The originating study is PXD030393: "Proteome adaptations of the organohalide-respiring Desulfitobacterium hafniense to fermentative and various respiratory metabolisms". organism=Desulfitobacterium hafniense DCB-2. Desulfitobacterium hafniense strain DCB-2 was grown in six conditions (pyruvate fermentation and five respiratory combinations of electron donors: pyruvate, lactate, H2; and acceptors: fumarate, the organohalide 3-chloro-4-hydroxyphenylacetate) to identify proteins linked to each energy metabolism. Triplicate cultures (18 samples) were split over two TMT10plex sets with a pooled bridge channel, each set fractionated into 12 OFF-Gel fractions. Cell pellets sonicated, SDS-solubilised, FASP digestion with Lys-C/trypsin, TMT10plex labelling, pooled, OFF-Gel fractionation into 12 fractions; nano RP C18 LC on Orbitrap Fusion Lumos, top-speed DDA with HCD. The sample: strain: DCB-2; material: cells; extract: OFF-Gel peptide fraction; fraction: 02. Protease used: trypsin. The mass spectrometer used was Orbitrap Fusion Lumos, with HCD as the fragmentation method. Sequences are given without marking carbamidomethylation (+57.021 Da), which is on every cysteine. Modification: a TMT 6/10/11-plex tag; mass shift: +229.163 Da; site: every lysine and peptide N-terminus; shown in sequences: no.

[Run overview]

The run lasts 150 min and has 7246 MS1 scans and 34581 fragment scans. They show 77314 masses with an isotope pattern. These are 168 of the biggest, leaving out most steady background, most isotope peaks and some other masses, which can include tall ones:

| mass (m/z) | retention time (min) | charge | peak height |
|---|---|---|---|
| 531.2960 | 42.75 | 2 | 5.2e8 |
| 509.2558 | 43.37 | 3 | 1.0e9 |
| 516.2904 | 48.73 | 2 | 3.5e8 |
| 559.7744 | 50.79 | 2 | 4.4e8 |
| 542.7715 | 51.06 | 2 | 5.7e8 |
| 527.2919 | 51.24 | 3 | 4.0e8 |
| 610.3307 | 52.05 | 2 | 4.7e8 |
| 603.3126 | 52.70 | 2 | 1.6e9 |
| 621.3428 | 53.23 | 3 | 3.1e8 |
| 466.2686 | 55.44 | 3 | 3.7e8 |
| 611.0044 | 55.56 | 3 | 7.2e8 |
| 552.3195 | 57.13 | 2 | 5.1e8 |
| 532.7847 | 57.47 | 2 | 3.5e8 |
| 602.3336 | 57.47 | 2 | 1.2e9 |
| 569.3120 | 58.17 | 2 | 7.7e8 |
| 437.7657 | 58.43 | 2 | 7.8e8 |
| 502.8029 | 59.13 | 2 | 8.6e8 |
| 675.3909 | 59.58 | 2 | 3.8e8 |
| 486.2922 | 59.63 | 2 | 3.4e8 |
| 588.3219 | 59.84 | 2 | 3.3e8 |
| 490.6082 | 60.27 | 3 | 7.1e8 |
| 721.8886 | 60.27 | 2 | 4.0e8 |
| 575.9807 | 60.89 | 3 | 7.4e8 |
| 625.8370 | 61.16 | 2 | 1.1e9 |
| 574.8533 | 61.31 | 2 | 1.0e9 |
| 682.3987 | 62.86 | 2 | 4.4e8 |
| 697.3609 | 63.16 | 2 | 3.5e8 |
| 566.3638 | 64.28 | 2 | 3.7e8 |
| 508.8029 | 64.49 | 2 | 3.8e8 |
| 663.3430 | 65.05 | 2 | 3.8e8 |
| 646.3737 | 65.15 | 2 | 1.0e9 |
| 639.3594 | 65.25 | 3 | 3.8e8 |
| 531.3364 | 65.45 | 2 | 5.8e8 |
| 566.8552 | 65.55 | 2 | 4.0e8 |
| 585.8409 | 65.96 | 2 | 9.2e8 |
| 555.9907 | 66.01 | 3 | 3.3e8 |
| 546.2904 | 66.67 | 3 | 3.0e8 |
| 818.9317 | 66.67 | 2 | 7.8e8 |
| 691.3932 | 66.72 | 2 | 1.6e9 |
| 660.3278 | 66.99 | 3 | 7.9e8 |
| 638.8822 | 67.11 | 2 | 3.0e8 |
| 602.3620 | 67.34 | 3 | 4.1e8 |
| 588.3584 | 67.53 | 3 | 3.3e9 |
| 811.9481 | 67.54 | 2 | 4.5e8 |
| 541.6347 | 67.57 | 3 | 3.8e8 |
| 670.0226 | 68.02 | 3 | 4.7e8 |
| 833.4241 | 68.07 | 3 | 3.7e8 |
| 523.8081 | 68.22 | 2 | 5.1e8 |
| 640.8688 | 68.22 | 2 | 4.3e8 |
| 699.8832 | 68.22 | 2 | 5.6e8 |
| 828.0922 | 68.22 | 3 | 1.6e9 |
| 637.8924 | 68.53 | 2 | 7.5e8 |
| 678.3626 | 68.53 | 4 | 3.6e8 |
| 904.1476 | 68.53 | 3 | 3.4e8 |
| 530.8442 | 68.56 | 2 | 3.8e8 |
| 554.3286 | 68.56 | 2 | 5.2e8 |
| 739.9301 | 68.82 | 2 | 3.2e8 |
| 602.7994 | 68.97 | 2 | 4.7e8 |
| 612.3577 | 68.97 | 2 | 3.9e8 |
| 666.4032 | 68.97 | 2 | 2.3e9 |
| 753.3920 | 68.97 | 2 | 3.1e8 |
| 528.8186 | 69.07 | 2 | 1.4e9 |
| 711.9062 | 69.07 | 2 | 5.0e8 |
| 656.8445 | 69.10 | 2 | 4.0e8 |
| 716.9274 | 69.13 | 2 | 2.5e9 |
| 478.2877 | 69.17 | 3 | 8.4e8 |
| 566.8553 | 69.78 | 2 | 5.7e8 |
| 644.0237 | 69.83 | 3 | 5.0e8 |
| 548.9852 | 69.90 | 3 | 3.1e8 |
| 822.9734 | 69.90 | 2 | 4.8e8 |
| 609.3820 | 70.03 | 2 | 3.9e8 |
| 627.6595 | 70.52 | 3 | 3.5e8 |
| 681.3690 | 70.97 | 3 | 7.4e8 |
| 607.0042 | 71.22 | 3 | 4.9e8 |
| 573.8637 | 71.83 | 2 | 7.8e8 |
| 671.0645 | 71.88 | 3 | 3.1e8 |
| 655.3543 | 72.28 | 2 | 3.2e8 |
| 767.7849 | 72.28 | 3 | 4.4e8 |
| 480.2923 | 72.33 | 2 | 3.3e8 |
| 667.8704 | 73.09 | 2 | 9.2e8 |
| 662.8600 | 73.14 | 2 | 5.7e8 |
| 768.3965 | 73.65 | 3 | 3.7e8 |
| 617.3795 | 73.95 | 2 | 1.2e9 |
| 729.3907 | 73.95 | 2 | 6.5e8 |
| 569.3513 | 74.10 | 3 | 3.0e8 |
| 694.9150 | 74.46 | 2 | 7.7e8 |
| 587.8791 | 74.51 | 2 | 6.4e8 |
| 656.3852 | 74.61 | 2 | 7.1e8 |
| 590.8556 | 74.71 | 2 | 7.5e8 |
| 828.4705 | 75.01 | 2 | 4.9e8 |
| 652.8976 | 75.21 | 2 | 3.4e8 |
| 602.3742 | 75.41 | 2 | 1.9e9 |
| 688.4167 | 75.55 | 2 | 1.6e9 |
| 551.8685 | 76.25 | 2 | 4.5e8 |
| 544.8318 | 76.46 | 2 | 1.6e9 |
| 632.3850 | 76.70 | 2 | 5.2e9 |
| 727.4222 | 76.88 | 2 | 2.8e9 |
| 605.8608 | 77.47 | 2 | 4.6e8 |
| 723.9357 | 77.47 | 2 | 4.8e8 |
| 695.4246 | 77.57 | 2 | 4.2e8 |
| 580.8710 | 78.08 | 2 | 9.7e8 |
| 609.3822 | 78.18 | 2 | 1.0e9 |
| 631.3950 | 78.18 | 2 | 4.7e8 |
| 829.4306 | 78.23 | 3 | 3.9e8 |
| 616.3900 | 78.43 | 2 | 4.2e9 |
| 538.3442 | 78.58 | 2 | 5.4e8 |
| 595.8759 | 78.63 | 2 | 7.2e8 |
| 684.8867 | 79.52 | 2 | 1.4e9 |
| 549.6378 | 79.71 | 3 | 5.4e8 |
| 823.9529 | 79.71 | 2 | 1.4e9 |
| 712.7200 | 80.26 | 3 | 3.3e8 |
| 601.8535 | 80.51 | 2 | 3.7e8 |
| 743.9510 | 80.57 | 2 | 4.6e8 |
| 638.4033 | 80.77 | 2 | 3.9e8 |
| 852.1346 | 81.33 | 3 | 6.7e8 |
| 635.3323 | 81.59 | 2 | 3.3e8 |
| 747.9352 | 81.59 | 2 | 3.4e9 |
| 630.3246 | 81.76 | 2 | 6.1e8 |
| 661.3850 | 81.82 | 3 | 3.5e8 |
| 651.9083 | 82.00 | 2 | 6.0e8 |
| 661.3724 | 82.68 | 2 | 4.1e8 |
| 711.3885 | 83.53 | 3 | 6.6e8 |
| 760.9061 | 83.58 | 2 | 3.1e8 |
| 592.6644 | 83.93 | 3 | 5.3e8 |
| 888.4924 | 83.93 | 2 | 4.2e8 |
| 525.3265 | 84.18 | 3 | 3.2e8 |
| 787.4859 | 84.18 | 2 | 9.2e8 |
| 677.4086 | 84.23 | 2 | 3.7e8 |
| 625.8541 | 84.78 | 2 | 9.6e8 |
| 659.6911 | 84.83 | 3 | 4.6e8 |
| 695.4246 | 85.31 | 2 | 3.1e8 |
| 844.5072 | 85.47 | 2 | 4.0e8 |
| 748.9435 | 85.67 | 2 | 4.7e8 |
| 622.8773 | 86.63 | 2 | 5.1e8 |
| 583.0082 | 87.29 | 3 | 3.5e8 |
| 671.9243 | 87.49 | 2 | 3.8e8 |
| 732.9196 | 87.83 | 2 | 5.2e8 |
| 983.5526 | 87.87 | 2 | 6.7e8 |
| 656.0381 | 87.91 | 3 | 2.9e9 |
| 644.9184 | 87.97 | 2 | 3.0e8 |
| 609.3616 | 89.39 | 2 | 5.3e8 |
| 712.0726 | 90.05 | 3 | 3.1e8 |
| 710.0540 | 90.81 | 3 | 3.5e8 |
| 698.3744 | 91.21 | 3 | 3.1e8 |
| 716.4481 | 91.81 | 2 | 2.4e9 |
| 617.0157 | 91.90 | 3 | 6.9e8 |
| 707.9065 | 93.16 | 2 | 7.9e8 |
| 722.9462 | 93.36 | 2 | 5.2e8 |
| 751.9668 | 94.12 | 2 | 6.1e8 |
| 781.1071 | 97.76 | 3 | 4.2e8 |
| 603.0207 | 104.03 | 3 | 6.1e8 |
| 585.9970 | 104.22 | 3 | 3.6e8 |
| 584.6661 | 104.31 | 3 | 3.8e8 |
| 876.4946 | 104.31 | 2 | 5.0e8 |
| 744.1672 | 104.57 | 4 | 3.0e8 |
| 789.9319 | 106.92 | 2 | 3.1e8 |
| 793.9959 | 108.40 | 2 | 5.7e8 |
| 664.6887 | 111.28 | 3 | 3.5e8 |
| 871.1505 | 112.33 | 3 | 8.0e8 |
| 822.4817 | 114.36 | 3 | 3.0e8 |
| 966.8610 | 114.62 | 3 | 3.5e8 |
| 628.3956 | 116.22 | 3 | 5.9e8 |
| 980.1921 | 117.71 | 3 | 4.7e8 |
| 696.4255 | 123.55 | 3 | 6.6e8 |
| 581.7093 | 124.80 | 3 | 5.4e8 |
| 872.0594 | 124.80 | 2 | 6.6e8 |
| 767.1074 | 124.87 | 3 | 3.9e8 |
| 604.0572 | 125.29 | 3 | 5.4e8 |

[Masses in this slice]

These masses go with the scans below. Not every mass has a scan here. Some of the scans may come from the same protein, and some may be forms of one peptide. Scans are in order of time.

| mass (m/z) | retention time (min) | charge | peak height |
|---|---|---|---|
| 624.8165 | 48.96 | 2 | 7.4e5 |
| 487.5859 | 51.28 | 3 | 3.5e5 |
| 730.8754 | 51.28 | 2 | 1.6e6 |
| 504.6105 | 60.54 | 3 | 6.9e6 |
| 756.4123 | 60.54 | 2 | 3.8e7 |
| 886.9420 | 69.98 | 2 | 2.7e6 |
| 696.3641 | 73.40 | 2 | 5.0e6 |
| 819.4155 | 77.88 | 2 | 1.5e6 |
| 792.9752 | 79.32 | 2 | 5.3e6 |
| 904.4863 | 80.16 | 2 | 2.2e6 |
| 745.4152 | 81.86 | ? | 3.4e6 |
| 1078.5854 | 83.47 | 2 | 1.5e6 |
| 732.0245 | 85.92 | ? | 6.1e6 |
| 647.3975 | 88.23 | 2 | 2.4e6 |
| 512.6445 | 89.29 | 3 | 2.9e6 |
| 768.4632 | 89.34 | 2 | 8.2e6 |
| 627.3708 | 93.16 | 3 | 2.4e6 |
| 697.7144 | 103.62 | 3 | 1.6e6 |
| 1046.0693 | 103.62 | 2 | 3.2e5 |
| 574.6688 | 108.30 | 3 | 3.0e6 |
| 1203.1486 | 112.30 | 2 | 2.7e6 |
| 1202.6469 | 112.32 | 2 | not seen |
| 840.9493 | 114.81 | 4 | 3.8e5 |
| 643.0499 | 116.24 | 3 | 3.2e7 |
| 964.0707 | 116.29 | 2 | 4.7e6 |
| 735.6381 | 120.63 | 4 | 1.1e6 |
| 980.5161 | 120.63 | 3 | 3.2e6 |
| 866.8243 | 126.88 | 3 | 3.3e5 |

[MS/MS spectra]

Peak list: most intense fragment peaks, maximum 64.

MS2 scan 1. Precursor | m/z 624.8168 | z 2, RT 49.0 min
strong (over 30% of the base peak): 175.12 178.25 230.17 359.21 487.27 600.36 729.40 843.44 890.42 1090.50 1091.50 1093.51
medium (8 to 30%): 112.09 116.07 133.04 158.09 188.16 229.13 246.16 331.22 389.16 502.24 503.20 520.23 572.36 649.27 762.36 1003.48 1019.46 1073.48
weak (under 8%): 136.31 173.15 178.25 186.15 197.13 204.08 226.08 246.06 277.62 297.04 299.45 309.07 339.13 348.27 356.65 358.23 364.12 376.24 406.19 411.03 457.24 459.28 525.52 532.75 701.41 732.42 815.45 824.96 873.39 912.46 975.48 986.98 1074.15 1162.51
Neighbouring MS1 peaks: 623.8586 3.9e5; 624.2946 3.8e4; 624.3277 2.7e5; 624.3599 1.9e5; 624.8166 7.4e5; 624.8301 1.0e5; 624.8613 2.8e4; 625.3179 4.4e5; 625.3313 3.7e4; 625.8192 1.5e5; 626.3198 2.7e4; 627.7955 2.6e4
What it could be:
  EQIENCAR [99%]
Fragment assignments: imm(R-NH3) = 112.09, imm(C(cam)) = 133.04, y(1)-NH3 = 158.09, y(1) = 175.12, y(2)-NH3 = 229.13, cleaved tag = 230.17, y(2) = 246.16, a(1) = 331.22, b(1) = 359.21, y(3)-NH3 = 389.16, y(3) = 406.19, a(2) = 459.28, b(2) = 487.27, y(4)-NH3 = 503.20, y(4) = 520.23, a(3) = 572.36, b(3) = 600.36, y(5) = 649.27, a(4) = 701.41, b(4) = 729.40, y(6) = 762.36, a(5) = 815.45, b(5) = 843.44, y(7)-NH3 = 873.39, y(7) = 890.42, a(6) = 975.48, b(6) = 1003.48

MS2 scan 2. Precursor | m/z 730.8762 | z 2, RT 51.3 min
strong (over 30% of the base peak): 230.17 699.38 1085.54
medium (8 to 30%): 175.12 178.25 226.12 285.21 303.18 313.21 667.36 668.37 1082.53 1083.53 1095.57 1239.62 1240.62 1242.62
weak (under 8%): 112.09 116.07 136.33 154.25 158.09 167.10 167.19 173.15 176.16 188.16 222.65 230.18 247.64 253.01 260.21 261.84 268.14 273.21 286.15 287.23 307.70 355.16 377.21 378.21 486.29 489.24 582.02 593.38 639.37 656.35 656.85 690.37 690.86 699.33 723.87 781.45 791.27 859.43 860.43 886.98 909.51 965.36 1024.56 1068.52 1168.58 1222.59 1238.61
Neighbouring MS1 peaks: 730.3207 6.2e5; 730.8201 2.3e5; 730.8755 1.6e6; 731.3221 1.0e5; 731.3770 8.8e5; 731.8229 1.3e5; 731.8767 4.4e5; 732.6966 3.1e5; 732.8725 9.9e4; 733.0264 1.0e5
What it could be:
  M[Oxidation]PQELQGEQR [90%]
Fragment assignments: imm(R-NH3) = 112.09, y(1)-NH3 = 158.09, y(1) = 175.12, cleaved tag = 230.17, y(2)-NH3 = 286.15, y(2) = 303.18, b(1) = 377.21, y(4) = 489.24, b(4)-CH4SO = 667.36, y(7) = 859.43

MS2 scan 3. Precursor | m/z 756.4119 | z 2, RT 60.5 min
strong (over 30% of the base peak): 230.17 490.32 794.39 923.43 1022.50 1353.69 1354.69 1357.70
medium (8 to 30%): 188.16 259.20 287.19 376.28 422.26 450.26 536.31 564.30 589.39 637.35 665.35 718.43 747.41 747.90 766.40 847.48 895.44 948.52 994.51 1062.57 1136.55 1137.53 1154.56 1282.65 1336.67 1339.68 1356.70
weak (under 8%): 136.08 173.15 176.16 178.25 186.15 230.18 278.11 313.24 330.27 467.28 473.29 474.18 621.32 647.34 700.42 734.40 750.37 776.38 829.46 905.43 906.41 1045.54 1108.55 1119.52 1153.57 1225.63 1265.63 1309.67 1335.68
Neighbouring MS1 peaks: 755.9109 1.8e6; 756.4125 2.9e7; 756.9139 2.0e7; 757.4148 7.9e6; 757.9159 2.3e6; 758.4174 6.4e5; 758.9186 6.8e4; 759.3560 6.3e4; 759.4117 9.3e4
What it could be:
  GYNTEEVNK [99%]
Fragment assignments: imm(Y) = 136.08, cleaved tag = 230.17, a(1) = 259.20, internal YN = 278.11, b(1) = 287.19, y(1) = 376.28, a(2) = 422.26, b(2) = 450.26, y(2)-NH3 = 473.29, internal NTEE = 474.18, y(2) = 490.32, a(3) = 536.31, b(3) = 564.30, y(3) = 589.39, a(4) = 637.35, b(4)-H2O = 647.34, b(4) = 665.35, y(4)-H2O = 700.42, y(4) = 718.43, parent-H2O²⁺ = 747.41, parent-NH3²⁺ = 747.90, a(5) = 766.40, b(5)-H2O = 776.38, b(5) = 794.39, y(5)-H2O = 829.46, y(5) = 847.48, a(6) = 895.44, b(6)-H2O = 905.43, b(6)-NH3 = 906.41, b(6) = 923.43, y(6) = 948.52, a(7) = 994.51, b(7) = 1022.50, y(7)-NH3 = 1045.54, y(7) = 1062.57, a(8) = 1108.55, b(8)-NH3 = 1119.52, b(8) = 1136.55, y(8) = 1225.63

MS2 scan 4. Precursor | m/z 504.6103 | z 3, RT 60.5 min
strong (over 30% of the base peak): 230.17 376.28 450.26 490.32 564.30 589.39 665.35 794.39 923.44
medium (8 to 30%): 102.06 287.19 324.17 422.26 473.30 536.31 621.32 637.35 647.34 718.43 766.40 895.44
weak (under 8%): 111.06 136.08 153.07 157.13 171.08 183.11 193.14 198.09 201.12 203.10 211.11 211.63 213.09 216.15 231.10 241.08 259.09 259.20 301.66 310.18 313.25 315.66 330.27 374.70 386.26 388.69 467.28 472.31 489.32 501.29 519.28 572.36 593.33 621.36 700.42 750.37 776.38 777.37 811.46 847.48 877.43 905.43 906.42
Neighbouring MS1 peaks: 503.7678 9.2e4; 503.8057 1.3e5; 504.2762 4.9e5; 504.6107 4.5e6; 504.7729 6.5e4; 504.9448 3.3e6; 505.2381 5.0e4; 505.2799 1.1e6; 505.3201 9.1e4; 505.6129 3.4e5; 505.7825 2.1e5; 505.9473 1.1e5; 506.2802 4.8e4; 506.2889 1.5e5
Same neutral mass as scan 3, at another charge and at about the same time. Shared peaks include that scan's b(4), b(5), b(6), y(1), y(2), y(3), y(4) and y(5).
What it could be:
  GYNTEEVNK [99%]
Fragment assignments: imm(E) = 102.06, imm(Y) = 136.08, internal TE-CO = 203.10, internal TE-H2O = 213.09, cleaved tag = 230.17, internal TE = 231.10, internal EE-H2O = 241.08, internal EE = 259.09, a(1) = 259.20, b(1) = 287.19, y(1) = 376.28, a(2) = 422.26, b(2) = 450.26, y(2)-H2O = 472.31, y(2)-NH3 = 473.30, y(2) = 490.32, a(3) = 536.31, b(3) = 564.30, y(3)-NH3 = 572.36, y(3) = 589.39, a(4) = 637.35, b(4)-H2O = 647.34, b(4) = 665.35, y(4)-H2O = 700.42, y(4) = 718.43, a(5) = 766.40, b(5)-H2O = 776.38, b(5)-NH3 = 777.37, b(5) = 794.39, y(5) = 847.48, a(6) = 895.44, b(6)-H2O = 905.43, b(6) = 923.44

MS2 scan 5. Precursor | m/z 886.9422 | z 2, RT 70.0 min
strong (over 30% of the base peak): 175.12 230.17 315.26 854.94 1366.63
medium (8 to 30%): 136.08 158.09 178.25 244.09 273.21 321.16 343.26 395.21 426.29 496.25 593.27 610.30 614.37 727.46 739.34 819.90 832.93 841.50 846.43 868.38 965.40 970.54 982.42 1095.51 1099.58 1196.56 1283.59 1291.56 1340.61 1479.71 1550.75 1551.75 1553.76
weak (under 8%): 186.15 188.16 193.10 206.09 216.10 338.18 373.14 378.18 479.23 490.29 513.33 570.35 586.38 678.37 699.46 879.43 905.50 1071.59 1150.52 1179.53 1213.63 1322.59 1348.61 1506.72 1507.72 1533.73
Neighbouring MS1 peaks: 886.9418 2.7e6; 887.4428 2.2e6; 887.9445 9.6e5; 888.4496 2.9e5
What it could be:
  LM[Oxidation]STLNEENTGYR [99%]
Fragment assignments: imm(Y) = 136.08, y(1)-NH3 = 158.09, y(1) = 175.12, cleaved tag = 230.17, a(1) = 315.26, y(2)-NH3 = 321.16, y(2) = 338.18, b(1) = 343.26, internal NEE = 373.14, y(3)-NH3 = 378.18, y(3) = 395.21, b(2)-CH4SO = 426.29, y(4)-NH3 = 479.23, b(2) = 490.29, y(4) = 496.25, b(3)-CH4SO = 513.33, y(5)-NH3 = 593.27, y(5) = 610.30, b(4)-CH4SO = 614.37, b(4) = 678.37, b(5)-CH4SO = 727.46, y(6) = 739.34, b(6)-CH4SO = 841.50, parent-CH4SO²⁺ = 854.94, y(7) = 868.38, b(6) = 905.50, y(8)-NH3 = 965.40, b(7)-CH4SO = 970.54, y(8) = 982.42, y(9) = 1095.51, b(8)-CH4SO = 1099.58, y(10)-NH3 = 1179.53, y(10) = 1196.56, b(9)-CH4SO = 1213.63, y(11) = 1283.59, y(12)-CH4SO = 1366.63

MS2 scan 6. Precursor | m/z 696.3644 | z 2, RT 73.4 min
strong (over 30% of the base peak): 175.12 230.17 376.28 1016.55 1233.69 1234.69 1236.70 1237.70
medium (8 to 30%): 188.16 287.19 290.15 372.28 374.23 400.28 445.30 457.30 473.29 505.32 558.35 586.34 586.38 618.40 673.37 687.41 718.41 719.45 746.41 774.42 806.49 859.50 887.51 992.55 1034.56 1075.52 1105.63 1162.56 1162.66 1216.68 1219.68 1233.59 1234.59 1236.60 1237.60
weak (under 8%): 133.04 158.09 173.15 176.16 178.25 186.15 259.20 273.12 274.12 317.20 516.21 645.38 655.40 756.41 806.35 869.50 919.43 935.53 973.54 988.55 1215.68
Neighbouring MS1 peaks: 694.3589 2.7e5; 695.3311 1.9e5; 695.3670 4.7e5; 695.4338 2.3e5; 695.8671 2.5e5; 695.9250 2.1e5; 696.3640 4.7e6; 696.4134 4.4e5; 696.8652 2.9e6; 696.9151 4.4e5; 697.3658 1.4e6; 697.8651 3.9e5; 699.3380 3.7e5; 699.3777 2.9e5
What it could be:
  SGVLCLNEDR [99%]
Fragment assignments: imm(C(cam)) = 133.04, y(1)-NH3 = 158.09, y(1) = 175.12, cleaved tag = 230.17, y(2)-NH3 = 273.12, y(2) = 290.15, b(1) = 317.20, b(2) = 374.23, a(3) = 445.30, b(3) = 473.29, y(4)-NH3 = 516.21, b(4) = 586.38, a(5) = 718.41, b(5) = 746.41, y(6) = 806.35, y(7) = 919.43, b(7) = 973.54, y(9) = 1075.52
Another precursor seems to contribute: GLGESTLEK, 2+, precursor 696.41. Ions: y(1) = 376.28, b(2) = 400.28, b(3) = 457.30, y(2) = 505.32, b(4) = 586.34, y(3) = 618.40, b(5) = 673.37, y(4) = 719.45, b(6) = 774.42, y(5) = 806.49, b(7) = 887.51, y(6) = 935.53, y(7) = 992.55, b(8) = 1016.55, y(8) = 1105.63

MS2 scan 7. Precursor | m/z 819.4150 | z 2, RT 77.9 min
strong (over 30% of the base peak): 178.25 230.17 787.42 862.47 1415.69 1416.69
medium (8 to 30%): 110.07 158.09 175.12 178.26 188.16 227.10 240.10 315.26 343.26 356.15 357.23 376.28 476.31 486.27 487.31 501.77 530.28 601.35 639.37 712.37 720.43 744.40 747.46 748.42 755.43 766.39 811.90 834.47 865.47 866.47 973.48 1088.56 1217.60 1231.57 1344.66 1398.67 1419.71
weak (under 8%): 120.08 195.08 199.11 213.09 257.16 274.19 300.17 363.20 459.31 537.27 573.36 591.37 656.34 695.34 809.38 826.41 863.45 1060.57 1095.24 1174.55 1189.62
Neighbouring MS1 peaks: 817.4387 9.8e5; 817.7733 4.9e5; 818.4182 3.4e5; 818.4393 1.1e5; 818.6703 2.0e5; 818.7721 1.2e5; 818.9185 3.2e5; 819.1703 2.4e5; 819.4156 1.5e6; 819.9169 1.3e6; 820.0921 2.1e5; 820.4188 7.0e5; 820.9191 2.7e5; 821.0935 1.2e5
What it could be:
  LGSNFNPEEM[Oxidation]VR [99%]
Fragment assignments: imm(F) = 120.08, y(1)-NH3 = 158.09, y(1) = 175.12, cleaved tag = 230.17, y(2)-NH3 = 257.16, y(2) = 274.19, a(1) = 315.26, b(1) = 343.26, internal PEE = 356.15, y(3)-CH4SO = 357.23, a(3) = 459.31, y(4)-CH4SO = 486.27, b(3) = 487.31, a(4) = 573.36, b(4) = 601.35, y(6)-CH4SO = 712.37, a(5) = 720.43, b(5) = 748.42, parent-CH4SO²⁺ = 787.42, y(7)-CH4SO = 826.41, a(6) = 834.47, b(6) = 862.47, y(8)-CH4SO = 973.48, a(8) = 1060.57, b(8) = 1088.56, y(10)-CH4SO = 1174.55, a(9) = 1189.62, b(9) = 1217.60, y(11)-CH4SO = 1231.57

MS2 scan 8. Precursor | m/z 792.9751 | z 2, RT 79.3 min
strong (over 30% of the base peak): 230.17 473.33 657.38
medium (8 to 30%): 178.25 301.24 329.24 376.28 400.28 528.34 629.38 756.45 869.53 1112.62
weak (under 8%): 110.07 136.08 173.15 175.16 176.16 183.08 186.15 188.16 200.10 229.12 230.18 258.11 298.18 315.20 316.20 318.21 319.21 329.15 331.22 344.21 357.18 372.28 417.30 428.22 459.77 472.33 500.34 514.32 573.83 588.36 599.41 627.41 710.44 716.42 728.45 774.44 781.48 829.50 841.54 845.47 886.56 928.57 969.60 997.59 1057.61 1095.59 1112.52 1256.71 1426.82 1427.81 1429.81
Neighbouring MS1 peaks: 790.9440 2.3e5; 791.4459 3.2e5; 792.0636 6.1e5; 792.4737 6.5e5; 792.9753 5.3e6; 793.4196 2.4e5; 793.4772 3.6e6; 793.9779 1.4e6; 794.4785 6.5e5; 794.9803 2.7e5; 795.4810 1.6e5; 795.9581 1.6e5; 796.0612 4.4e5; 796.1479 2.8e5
What it could be:
  VAQEVLQDPK [99%]
Fragment assignments: internal AQ = 200.10, internal EV = 229.12, cleaved tag = 230.17, internal QE = 258.11, a(1) = 301.24, internal AQE = 329.15, b(1) = 329.24, internal QEV = 357.18, a(2) = 372.28, y(1) = 376.28, b(2) = 400.28, internal AQEV = 428.22, y(2) = 473.33, a(3) = 500.34, b(3) = 528.34, y(3) = 588.36, a(4) = 629.38, b(4) = 657.38, y(4) = 716.42, a(5) = 728.45, b(5) = 756.45, y(5) = 829.50, a(6) = 841.54, b(6) = 869.53, y(6) = 928.57, a(7) = 969.60, b(7) = 997.59, y(7) = 1057.61, b(8)-NH3 = 1095.59, b(8) = 1112.62, y(9) = 1256.71

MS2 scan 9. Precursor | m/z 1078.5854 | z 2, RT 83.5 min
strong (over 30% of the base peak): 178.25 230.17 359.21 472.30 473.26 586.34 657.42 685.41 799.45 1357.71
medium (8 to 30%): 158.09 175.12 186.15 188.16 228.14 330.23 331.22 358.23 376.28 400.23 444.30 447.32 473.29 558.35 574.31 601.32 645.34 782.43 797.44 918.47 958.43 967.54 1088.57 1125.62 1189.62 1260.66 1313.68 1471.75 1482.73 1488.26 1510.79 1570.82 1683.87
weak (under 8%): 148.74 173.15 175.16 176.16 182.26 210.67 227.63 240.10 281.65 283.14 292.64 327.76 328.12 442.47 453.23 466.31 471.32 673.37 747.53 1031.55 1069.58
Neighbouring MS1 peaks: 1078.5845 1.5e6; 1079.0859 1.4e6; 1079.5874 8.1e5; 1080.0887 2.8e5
What it could be:
  ELNVNPATGLTSQEVQAR [99%]
Fragment assignments: y(1)-NH3 = 158.09, y(1) = 175.12, internal LN = 228.14, cleaved tag = 230.17, internal NPA = 283.14, a(1) = 331.22, b(1) = 359.21, a(2) = 444.30, b(2) = 472.30, y(4) = 473.29, a(3) = 558.35, b(3) = 586.34, a(4) = 657.42, b(4) = 685.41, b(5)-NH3 = 782.43, b(5) = 799.45, y(8) = 918.47, b(7) = 967.54, y(9) = 1031.55, parent-H2O²⁺ = 1069.58, y(10) = 1088.57, b(9) = 1125.62, y(11) = 1189.62, y(12) = 1260.66, y(13) = 1357.71, y(14) = 1471.75, y(15) = 1570.82, b(14) = 1683.87

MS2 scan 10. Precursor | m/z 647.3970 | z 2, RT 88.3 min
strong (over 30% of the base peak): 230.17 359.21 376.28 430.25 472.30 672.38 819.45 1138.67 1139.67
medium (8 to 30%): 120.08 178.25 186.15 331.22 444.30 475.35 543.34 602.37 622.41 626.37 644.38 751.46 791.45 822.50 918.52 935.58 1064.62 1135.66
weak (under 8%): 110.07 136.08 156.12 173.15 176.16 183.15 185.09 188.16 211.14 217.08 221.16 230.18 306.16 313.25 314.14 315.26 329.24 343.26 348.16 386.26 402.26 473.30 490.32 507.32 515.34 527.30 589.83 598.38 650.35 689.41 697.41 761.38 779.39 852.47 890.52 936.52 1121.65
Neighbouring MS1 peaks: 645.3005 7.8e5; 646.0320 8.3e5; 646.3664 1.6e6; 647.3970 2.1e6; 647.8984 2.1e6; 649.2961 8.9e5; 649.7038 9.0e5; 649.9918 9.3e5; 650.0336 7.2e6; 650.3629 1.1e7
What it could be:
  EIAEFVK [99%]
Fragment assignments: imm(F) = 120.08, cleaved tag = 230.17, a(1) = 331.22, internal AEF = 348.16, b(1) = 359.21, y(1) = 376.28, a(2) = 444.30, b(2) = 472.30, y(2) = 475.35, a(3) = 515.34, b(3) = 543.34, y(3) = 622.41, a(4) = 644.38, b(4) = 672.38, y(4) = 751.46, a(5) = 791.45, b(5) = 819.45, y(5) = 822.50, a(6) = 890.52, b(6) = 918.52, y(6) = 935.58

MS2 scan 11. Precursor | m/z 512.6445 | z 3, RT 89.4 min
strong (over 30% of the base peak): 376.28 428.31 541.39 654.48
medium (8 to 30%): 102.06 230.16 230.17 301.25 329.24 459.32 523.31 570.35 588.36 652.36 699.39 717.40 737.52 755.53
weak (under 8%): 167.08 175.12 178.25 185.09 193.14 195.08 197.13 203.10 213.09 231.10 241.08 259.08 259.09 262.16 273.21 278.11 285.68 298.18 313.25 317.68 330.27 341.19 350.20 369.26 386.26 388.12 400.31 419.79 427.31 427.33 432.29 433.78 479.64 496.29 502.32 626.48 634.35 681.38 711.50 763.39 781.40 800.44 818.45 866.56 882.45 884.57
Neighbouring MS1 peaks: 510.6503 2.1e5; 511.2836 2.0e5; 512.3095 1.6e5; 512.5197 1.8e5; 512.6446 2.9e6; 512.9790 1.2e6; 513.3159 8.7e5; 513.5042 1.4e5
What it could be:
  VVLLTEEM[Oxidation]K [99%]
Fragment assignments: imm(E) = 102.06, internal TE-CO = 203.10, internal TE-H2O = 213.09, y(2)-CH4SO²⁺ = 230.16, cleaved tag = 230.17, internal TE = 231.10, internal EE-H2O = 241.08, internal EE = 259.09, y(2)²⁺ = 262.16, a(1) = 301.25, y(3)-H2O²⁺ = 317.68, b(1) = 329.24, y(1) = 376.28, a(2) = 400.31, b(2) = 428.31, y(2)-CH4SO = 459.32, y(2) = 523.31, b(3) = 541.39, y(3)-CH4SO = 588.36, a(4) = 626.48, y(3)-H2O = 634.35, y(3) = 652.36, b(4) = 654.48, y(4)-CH4SO = 717.40, b(5)-H2O = 737.52, b(5) = 755.53, y(4)-H2O = 763.39, y(4) = 781.40, y(5)-CH4SO = 818.45, b(6)-H2O = 866.56, y(5) = 882.45, b(6) = 884.57

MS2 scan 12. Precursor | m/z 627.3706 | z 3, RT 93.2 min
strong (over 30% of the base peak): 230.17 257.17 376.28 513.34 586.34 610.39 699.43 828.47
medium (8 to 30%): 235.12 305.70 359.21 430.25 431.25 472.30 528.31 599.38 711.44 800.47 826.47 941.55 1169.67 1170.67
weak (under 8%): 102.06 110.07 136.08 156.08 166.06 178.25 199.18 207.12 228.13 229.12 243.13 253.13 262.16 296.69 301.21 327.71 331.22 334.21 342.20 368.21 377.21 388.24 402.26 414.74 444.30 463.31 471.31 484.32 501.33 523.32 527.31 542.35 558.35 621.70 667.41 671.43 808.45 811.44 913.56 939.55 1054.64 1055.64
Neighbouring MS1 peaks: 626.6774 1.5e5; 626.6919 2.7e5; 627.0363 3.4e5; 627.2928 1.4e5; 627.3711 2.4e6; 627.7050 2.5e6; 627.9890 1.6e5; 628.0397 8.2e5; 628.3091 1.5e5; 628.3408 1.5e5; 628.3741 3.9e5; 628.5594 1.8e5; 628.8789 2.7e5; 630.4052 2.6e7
What it could be:
  ELNLEIIDTPHK [99%]
Fragment assignments: imm(E) = 102.06, imm(H) = 110.07, internal PH-CO = 207.12, internal LN = 228.13, internal ID = 229.12, cleaved tag = 230.17, internal PH = 235.12, internal LE = 243.13, y(2)²⁺ = 257.17, y(3)²⁺ = 305.70, a(1) = 331.22, internal IID = 342.20, b(1) = 359.21, y(1) = 376.28, a(2) = 444.30, b(2) = 472.30, y(2) = 513.34, a(3) = 558.35, b(3) = 586.34, y(3) = 610.39, parent-NH3³⁺ = 621.70, a(4) = 671.43, b(4) = 699.43, y(4) = 711.44, a(5) = 800.47, y(5)-H2O = 808.45, b(5)-NH3 = 811.44, y(5) = 826.47, b(5) = 828.47, a(6) = 913.56, y(6) = 939.55, b(6) = 941.55, b(7) = 1054.64, b(7) iso1 = 1055.64, b(8) = 1169.67, b(8) iso1 = 1170.67

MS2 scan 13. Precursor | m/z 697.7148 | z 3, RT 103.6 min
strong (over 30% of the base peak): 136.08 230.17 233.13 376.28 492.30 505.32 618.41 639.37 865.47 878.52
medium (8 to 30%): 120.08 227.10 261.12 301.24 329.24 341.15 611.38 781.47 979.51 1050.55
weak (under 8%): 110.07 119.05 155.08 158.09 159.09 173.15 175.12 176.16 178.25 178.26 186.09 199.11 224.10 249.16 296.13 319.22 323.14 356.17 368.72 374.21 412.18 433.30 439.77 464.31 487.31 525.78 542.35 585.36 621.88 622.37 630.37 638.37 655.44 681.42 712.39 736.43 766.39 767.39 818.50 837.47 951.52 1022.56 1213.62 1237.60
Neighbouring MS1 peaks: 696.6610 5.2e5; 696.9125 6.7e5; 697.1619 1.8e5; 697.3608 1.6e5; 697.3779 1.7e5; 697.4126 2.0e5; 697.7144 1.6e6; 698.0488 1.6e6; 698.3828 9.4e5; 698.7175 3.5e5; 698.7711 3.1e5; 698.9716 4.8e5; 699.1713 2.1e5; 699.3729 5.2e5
What it could be:
  VYFPENAYPYIEK [99%]
Fragment assignments: imm(F) = 120.08, imm(Y) = 136.08, internal NA-CO = 158.09, internal NA = 186.09, internal PE-CO = 199.11, internal PE = 227.10, cleaved tag = 230.17, internal YP-CO = 233.13, internal YP = 261.12, a(1) = 301.24, internal PEN-H2O = 323.14, b(1) = 329.24, internal PEN = 341.15, internal PYI = 374.21, y(1) = 376.28, internal PENA = 412.18, y(5)²⁺ = 439.77, a(2) = 464.31, y(2)-H2O = 487.31, b(2) = 492.30, y(2) = 505.32, a(3) = 611.38, y(3) = 618.41, b(3) = 639.37, b(4) = 736.43, y(4) = 781.47, a(5) = 837.47, b(5) = 865.47, y(5) = 878.52, a(6) = 951.52, b(6) = 979.51, a(7) = 1022.56, b(7) = 1050.55, b(8) = 1213.62

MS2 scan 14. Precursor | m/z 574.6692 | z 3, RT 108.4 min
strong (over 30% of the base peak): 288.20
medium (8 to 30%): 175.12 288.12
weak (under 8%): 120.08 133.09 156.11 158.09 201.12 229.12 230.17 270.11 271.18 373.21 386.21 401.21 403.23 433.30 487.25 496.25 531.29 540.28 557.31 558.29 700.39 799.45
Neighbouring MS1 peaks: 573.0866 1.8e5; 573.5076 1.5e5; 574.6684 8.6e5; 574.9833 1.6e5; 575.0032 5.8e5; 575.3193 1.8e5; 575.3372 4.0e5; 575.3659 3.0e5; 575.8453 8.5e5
What it could be:
  GGLQDVFETIGK [90%]
Fragment assignments: imm(F) = 120.08, cleaved tag = 230.17, y(2) = 433.30, b(5) = 700.39, b(6) = 799.45

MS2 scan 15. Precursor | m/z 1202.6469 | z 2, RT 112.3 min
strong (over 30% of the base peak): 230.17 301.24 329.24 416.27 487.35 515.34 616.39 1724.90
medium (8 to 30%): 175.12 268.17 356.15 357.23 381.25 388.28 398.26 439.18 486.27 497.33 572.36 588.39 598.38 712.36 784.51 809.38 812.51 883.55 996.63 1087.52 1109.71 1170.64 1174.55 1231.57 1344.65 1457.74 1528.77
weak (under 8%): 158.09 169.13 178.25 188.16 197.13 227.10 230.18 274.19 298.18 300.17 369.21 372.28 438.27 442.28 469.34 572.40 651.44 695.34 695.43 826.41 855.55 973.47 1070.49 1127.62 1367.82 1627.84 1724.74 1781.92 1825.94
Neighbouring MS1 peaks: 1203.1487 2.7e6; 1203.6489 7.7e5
Relative to scan 7, this peptide measures about 766.46 Da heavier. Shared peaks include that scan's y(1) and y(2). Moved by the same mass: that scan's b(1) to 1109.71 (b(9) here), b(4) to 1367.82 (b(12) here).
What it could be:
  VSVTPVALLGSNFNPEEM[Oxidation]VR [99%]
Fragment assignments: y(1)-NH3 = 158.09, internal PV-CO = 169.13, y(1) = 175.12, internal PV = 197.13, internal PE = 227.10, cleaved tag = 230.17, internal PVA = 268.17, y(2) = 274.19, internal VTP = 298.18, a(1) = 301.24, b(1) = 329.24, internal PEE = 356.15, y(3)-CH4SO = 357.23, internal TPVA = 369.21, internal PVAL = 381.25, a(2) = 388.28, b(2)-H2O = 398.26, b(2) = 416.27, y(4)-CH4SO = 486.27, a(3) = 487.35, b(3)-H2O = 497.33, b(3) = 515.34, a(4) = 588.39, b(4)-H2O = 598.38, b(4) = 616.39, b(5)-H2O = 695.43, y(6)-CH4SO = 712.36, a(6) = 784.51, b(6) = 812.51, y(7)-CH4SO = 826.41, a(7) = 855.55, b(7) = 883.55, y(8)-CH4SO = 973.47, b(8) = 996.63, y(9)-CH4SO = 1087.52, b(9) = 1109.71, parent-CH4SO²⁺ = 1170.64, y(10)-CH4SO = 1174.55, y(11)-CH4SO = 1231.57, y(12)-CH4SO = 1344.65, b(12) = 1367.82, y(13)-CH4SO = 1457.74, y(14)-CH4SO = 1528.77, y(15)-CH4SO = 1627.84, y(16)-CH4SO = 1724.90, y(17)-CH4SO = 1825.94

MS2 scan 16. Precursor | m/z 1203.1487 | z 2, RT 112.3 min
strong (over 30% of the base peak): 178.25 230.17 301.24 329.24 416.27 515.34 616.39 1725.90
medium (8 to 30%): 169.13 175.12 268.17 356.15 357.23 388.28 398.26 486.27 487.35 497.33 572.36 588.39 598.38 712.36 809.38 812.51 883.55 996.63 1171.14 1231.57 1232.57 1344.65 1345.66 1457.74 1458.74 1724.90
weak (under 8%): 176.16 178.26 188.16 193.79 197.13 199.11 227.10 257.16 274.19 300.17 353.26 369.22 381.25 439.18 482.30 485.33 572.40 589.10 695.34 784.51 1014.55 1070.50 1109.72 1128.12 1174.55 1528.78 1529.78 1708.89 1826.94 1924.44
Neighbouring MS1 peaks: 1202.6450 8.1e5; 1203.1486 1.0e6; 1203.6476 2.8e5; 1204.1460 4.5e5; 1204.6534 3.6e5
What it could be:
  VSVTPVALLGSNFNPEEM[Oxidation]VR with an M+1 precursor [85%]
  VSVTPVALLGSNFNP[Oxidation]EEMVR with an M+1 precursor [15%]
Same sequence; the site is what is uncertain.
Fragment assignments (first sequence): internal PV-CO = 169.13, y(1) = 175.12, internal PV = 197.13, internal TP = 199.11, internal PE = 227.10, cleaved tag = 230.17, y(2)-NH3 = 257.16, internal PVA = 268.17, y(2) = 274.19, a(1) = 301.24, b(1) = 329.24, internal PEE = 356.15, y(3)-CH4SO = 357.23, internal TPVA = 369.22, internal PVAL = 381.25, a(2) = 388.28, b(2)-H2O = 398.26, b(2) = 416.27, y(4)-CH4SO = 486.27, a(3) = 487.35, b(3)-H2O = 497.33, b(3) = 515.34, a(4) = 588.39, b(4)-H2O = 598.38, b(4) = 616.39, y(6)-CH4SO = 712.36, a(6) = 784.51, b(6) = 812.51, b(7) = 883.55, b(8) = 996.63, b(9) = 1109.72, y(10)-CH4SO = 1174.55, y(11)-CH4SO = 1231.57, y(11)-CH4SO iso1 = 1232.57, y(12)-CH4SO = 1344.65, y(12)-CH4SO iso1 = 1345.66, y(13)-CH4SO = 1457.74, y(13)-CH4SO iso1 = 1458.74, y(14)-CH4SO = 1528.78, y(14)-CH4SO iso1 = 1529.78, y(16)-CH4SO = 1724.90, y(16)-CH4SO iso1 = 1725.90

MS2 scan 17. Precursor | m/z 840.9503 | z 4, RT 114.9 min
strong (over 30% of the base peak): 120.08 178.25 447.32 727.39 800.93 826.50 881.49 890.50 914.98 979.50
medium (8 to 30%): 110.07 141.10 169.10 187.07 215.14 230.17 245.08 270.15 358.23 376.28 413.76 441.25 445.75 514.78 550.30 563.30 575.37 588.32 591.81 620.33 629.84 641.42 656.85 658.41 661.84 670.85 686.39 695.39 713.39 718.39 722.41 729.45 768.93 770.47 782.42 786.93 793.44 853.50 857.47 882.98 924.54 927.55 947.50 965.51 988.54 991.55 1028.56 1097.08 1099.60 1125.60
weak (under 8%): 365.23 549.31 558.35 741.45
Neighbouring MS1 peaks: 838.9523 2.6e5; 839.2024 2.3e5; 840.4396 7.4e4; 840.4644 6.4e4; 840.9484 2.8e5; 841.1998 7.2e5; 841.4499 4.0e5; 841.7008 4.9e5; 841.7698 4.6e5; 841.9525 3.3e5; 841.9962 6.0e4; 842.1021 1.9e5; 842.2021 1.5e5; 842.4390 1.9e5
What it could be:
  QGLLEM[Oxidation]AHGGTLFLDELGELTPAM[Oxidation]QAK [99%]
Fragment assignments: imm(H) = 110.07, imm(F) = 120.08, internal PA-CO = 141.10, internal PA = 169.10, internal GE = 187.07, internal TL = 215.14, cleaved tag = 230.17, internal DE = 245.08, internal TPA = 270.15, b(1) = 358.23, y(1) = 376.28, y(6)-CH4SO²⁺ = 413.76, y(6)²⁺ = 445.75, y(2) = 447.32, y(3)-NH3 = 558.35, b(8)²⁺ = 563.30, y(3) = 575.37, b(9)²⁺ = 591.81, b(10)²⁺ = 620.33, b(4) = 641.42, y(4)-CH4SO = 658.41, b(11)-H2O²⁺ = 661.84, b(11)²⁺ = 670.85, b(12)-H2O²⁺ = 718.39, y(4) = 722.41, b(12)²⁺ = 727.39, y(5)-CH4SO = 729.45, b(5) = 770.47, y(5) = 793.44, b(13)²⁺ = 800.93, y(6)-CH4SO = 826.50, b(6)-CH4SO = 853.50, b(14)²⁺ = 857.47, y(6) = 890.50, b(15)²⁺ = 914.98, b(7)-CH4SO = 924.54, y(7)-CH4SO = 927.55, b(16)²⁺ = 979.50, b(7) = 988.54, y(7) = 991.55, b(8) = 1125.60

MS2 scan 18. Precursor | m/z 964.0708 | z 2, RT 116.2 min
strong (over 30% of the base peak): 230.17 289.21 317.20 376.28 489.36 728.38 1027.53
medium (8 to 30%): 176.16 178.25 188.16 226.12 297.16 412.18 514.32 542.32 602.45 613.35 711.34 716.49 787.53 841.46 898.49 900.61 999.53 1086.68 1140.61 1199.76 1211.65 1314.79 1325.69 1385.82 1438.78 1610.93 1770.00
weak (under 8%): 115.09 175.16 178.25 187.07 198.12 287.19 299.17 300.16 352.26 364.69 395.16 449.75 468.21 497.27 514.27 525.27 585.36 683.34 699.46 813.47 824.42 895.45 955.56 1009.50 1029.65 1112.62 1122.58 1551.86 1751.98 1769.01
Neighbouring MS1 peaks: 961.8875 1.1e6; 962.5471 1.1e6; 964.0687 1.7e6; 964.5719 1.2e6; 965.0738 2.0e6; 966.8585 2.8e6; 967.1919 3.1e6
What it could be:
  SPQADLGELANLIK [99%]
Fragment assignments: internal AD = 187.07, internal PQ-CO = 198.12, internal PQ = 226.12, cleaved tag = 230.17, a(1) = 289.21, internal PQA = 297.16, internal LAN = 299.17, internal ADL = 300.16, b(1) = 317.20, y(1) = 376.28, internal PQAD = 412.18, y(2) = 489.36, a(3) = 514.32, internal PQADL = 525.27, b(3) = 542.32, a(4) = 585.36, y(3) = 602.45, b(4) = 613.35, y(4)-NH3 = 699.46, y(4) = 716.49, b(5) = 728.38, y(5) = 787.53, a(6) = 813.47, b(6) = 841.46, b(7) = 898.49, y(6) = 900.61, parent-NH3²⁺ = 955.56, a(8) = 999.53, b(8) = 1027.53, y(7) = 1029.65, y(8) = 1086.68, a(9) = 1112.62, b(9) = 1140.61, y(9) = 1199.76, b(10) = 1211.65, y(10) = 1314.79, b(11) = 1325.69, y(11) = 1385.82, b(12) = 1438.78, b(13) = 1551.86, y(13) = 1610.93

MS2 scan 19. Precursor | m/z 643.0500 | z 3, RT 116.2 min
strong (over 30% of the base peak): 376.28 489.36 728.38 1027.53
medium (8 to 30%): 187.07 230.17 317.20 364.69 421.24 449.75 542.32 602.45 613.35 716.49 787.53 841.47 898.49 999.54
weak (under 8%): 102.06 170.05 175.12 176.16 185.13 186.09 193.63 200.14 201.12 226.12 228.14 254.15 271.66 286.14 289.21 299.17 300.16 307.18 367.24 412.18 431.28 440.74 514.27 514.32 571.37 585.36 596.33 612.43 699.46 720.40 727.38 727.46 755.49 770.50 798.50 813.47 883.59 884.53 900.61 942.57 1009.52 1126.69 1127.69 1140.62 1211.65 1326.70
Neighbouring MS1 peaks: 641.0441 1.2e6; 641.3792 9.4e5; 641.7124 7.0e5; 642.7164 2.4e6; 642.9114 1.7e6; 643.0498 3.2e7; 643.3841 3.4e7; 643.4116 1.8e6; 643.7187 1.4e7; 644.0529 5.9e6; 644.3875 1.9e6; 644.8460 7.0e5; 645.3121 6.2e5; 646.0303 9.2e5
The same neutral mass as scan 18, at another charge and at about the same time. The peaks in common include scan 18's b(9), b(10), y(1), y(2), y(3), y(4), y(5) and y(6).
What it could be:
  SPQADLGELANLIK [99%]
Fragment assignments: imm(E) = 102.06, internal LA = 185.13, internal AN = 186.09, internal AD = 187.07, internal NL-CO = 200.14, internal PQ = 226.12, internal NL = 228.14, cleaved tag = 230.17, internal DLG = 286.14, a(1) = 289.21, internal LAN = 299.17, internal ADL = 300.16, b(1) = 317.20, y(1) = 376.28, internal PQAD = 412.18, y(2) = 489.36, a(3) = 514.32, b(3) = 542.32, a(4) = 585.36, b(4)-NH3 = 596.33, y(3) = 602.45, b(4) = 613.35, y(4)-NH3 = 699.46, y(4) = 716.49, b(5) = 728.38, y(5)-NH3 = 770.50, y(5) = 787.53, a(6) = 813.47, b(6) = 841.47, y(6)-NH3 = 883.59, b(7) = 898.49, y(6) = 900.61, a(8) = 999.54, b(8)-H2O = 1009.52, b(8) = 1027.53, b(9) = 1140.62, b(10) = 1211.65
Another precursor seems to contribute: LVEIAEILR, 2+, precursor 642.91. Ions: y(1) = 175.12, b(3) = 571.37, b(5) = 755.49, b(6) = 884.53, y(8) = 942.57

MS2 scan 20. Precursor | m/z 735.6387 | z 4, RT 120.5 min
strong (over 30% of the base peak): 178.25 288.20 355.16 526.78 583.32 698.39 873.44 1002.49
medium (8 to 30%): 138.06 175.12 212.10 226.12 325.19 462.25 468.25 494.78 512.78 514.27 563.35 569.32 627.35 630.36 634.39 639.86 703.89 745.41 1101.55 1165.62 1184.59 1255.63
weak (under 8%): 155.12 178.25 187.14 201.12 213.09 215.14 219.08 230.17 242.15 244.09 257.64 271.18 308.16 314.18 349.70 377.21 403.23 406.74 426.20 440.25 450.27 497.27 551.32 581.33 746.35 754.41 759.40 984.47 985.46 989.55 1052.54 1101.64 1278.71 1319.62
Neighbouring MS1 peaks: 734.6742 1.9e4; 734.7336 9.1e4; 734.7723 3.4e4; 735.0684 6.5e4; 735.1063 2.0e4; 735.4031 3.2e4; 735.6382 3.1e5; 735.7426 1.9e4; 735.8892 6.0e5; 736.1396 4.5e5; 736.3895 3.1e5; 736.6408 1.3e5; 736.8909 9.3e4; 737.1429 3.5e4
What it could be:
  M[Oxidation]HLAPQEILQTIAM[Oxidation]VENENLDIR [99%]
Fragment assignments: y(1) = 175.12, internal TI-CO = 187.14, internal TI = 215.14, internal AM[Oxidation] = 219.08, internal PQ = 226.12, cleaved tag = 230.17, internal LQ = 242.15, internal EN = 244.09, b(2)²⁺ = 257.64, y(2)-NH3 = 271.18, y(2) = 288.20, b(3)²⁺ = 314.18, b(4)²⁺ = 349.70, internal PQE = 355.16, b(1) = 377.21, y(3) = 403.23, internal APQE = 426.20, b(2)-CH4SO = 450.27, b(6)²⁺ = 462.25, internal PQEI = 468.25, b(2) = 514.27, b(7)²⁺ = 526.78, b(3)-CH4SO = 563.35, internal PQEIL = 581.33, b(8)²⁺ = 583.32, b(3) = 627.35, y(5) = 630.36, b(4)-CH4SO = 634.39, b(9)²⁺ = 639.86, b(4) = 698.39, b(10)²⁺ = 703.89, b(11)-H2O²⁺ = 745.41, b(11)²⁺ = 754.41, y(6) = 759.40, y(7) = 873.44, y(8)-H2O = 984.47, y(8)-NH3 = 985.46, y(8) = 1002.49, b(7) = 1052.54, y(9) = 1101.55, b(8) = 1165.62, y(10)-CH4SO = 1184.59, y(11)-CH4SO = 1255.63, b(9) = 1278.71, y(11) = 1319.62

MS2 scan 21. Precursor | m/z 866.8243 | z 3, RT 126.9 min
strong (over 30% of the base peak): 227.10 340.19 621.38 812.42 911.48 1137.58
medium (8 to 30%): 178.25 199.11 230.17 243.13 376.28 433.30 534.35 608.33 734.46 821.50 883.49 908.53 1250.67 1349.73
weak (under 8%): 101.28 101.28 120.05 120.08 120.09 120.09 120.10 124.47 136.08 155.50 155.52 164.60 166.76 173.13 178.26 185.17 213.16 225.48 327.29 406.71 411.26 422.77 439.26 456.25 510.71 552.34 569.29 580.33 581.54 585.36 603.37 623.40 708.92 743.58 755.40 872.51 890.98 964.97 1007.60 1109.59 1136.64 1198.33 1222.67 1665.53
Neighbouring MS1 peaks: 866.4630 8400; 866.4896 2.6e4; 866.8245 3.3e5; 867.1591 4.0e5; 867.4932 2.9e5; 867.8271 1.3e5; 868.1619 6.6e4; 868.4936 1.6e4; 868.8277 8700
What it could be:
  GTGYFGVPELVIEVSSISTGK [99%]
Fragment assignments: imm(F) = 120.08, imm(Y) = 136.08, internal LV-CO = 185.17, internal PE-CO = 199.11, internal LV = 213.16, internal PE = 227.10, cleaved tag = 230.17, internal EL = 243.13, internal PEL = 340.19, y(1) = 376.28, y(2) = 433.30, internal VPEL = 439.26, y(3) = 534.35, internal PELVI = 552.34, a(4) = 580.33, y(4)-H2O = 603.37, b(4) = 608.33, y(4) = 621.38, y(5) = 734.46, b(5) = 755.40, b(6) = 812.42, y(6) = 821.50, a(7) = 883.49, y(7) = 908.53, b(7) = 911.48, y(8) = 1007.60, a(9) = 1109.59, y(9) = 1136.64, b(9) = 1137.58, a(10) = 1222.67, b(10) = 1250.67, b(11) = 1349.73

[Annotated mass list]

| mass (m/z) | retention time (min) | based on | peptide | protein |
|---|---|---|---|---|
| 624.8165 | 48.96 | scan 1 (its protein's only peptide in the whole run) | EQIENCAR | DEAD_2 domain protein (B8FYP7) (rests on one peptide) |
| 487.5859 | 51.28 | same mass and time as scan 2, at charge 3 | M[Oxidation]PQELQGEQR | YgjP-like metallopeptidase domain-containing protein (B8G1R7) |
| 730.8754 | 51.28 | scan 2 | M[Oxidation]PQELQGEQR | YgjP-like metallopeptidase domain-containing protein (B8G1R7) |
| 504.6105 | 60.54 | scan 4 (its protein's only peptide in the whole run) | GYNTEEVNK | DivIVA family protein (B8FT37) (rests on one peptide) |
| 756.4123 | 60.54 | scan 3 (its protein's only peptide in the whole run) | GYNTEEVNK | DivIVA family protein (B8FT37) (rests on one peptide) |
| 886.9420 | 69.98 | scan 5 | LM[Oxidation]STLNEENTGYR | P-type Ca(2+) transporter (B8FTH5) |
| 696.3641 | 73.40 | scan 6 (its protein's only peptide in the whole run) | SGVLCLNEDR | Transcriptional regulator, Crp/Fnr family (B8G033) (rests on one peptide) |
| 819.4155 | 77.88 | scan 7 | LGSNFNPEEM[Oxidation]VR | UPF0210 protein Dhaf_1127 (B8FZW3) |
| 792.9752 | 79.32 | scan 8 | VAQEVLQDPK | P-type Ca(2+) transporter (B8FTH5) |
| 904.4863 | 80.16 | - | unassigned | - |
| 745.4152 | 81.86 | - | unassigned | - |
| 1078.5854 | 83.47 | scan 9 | ELNVNPATGLTSQEVQAR | P-type Ca(2+) transporter (B8FTH5) |
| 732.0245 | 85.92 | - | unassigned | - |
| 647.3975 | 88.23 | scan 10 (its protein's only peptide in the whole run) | EIAEFVK | Glycyl-radical enzyme activating protein family (B8G1R1) (rests on one peptide) |
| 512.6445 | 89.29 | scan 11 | VVLLTEEM[Oxidation]K | P-type Ca(2+) transporter (B8FTH5) |
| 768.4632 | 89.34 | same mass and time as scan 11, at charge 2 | VVLLTEEM[Oxidation]K | P-type Ca(2+) transporter (B8FTH5) |
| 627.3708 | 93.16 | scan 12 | ELNLEIIDTPHK | YgjP-like metallopeptidase domain-containing protein (B8G1R7) |
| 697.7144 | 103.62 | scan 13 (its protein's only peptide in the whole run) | VYFPENAYPYIEK | Uroporphyrinogen decarboxylase (URO-D) (B8FZI1) (rests on one peptide) |
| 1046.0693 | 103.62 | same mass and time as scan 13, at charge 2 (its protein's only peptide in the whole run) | VYFPENAYPYIEK | Uroporphyrinogen decarboxylase (URO-D) (B8FZI1) (rests on one peptide) |
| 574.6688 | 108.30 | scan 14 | GGLQDVFETIGK | Stage 0 sporulation protein A homolog (B8FZI3) |
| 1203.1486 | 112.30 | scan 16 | VSVTPVALLGSNFNPEEM[Oxidation]VR with an M+1 precursor (site uncertain) | UPF0210 protein Dhaf_1127 (B8FZW3) |
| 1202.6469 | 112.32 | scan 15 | VSVTPVALLGSNFNPEEM[Oxidation]VR | UPF0210 protein Dhaf_1127 (B8FZW3) |
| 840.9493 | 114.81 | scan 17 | QGLLEM[Oxidation]AHGGTLFLDELGELTPAM[Oxidation]QAK | Stage 0 sporulation protein A homolog (B8FZI3) |
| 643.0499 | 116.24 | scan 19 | SPQADLGELANLIK | UPF0210 protein Dhaf_1127 (B8FZW3) |
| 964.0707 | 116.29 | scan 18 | SPQADLGELANLIK | UPF0210 protein Dhaf_1127 (B8FZW3) |
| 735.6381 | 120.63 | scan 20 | M[Oxidation]HLAPQEILQTIAM[Oxidation]VENENLDIR | UPF0210 protein Dhaf_1127 (B8FZW3) |
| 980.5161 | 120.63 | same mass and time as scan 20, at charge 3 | M[Oxidation]HLAPQEILQTIAM[Oxidation]VENENLDIR | UPF0210 protein Dhaf_1127 (B8FZW3) |
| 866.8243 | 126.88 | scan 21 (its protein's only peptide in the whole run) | GTGYFGVPELVIEVSSISTGK | Putative restriction endonuclease domain-containing protein (B8FSE0) (rests on one peptide) |

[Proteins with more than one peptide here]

- Scans 2 and 12: 2 peptides of YgjP-like metallopeptidase domain-containing protein (Dhaf_0373, B8G1R7). These scans cover residues 88-99 and 116-125 of its 242 residues.
- Scans 5, 8, 9 and 11: 4 peptides of P-type Ca(2+) transporter (Dhaf_2380, B8FTH5). These scans cover residues 13-30, 174-183, 424-436 and 459-467 of its 882 residues.
- Scans 7, 15, 16, 18, 19 and 20: 4 peptides of UPF0210 protein Dhaf_1127 (Dhaf_1127, B8FZW3). These scans cover residues 3-25, 79-98 and 234-247 of its 455 residues.
- Scans 14 and 17: 2 peptides of Stage 0 sporulation protein A homolog (Dhaf_0198, B8FZI3). These scans cover residues 150-161 and 230-256 of its 461 residues.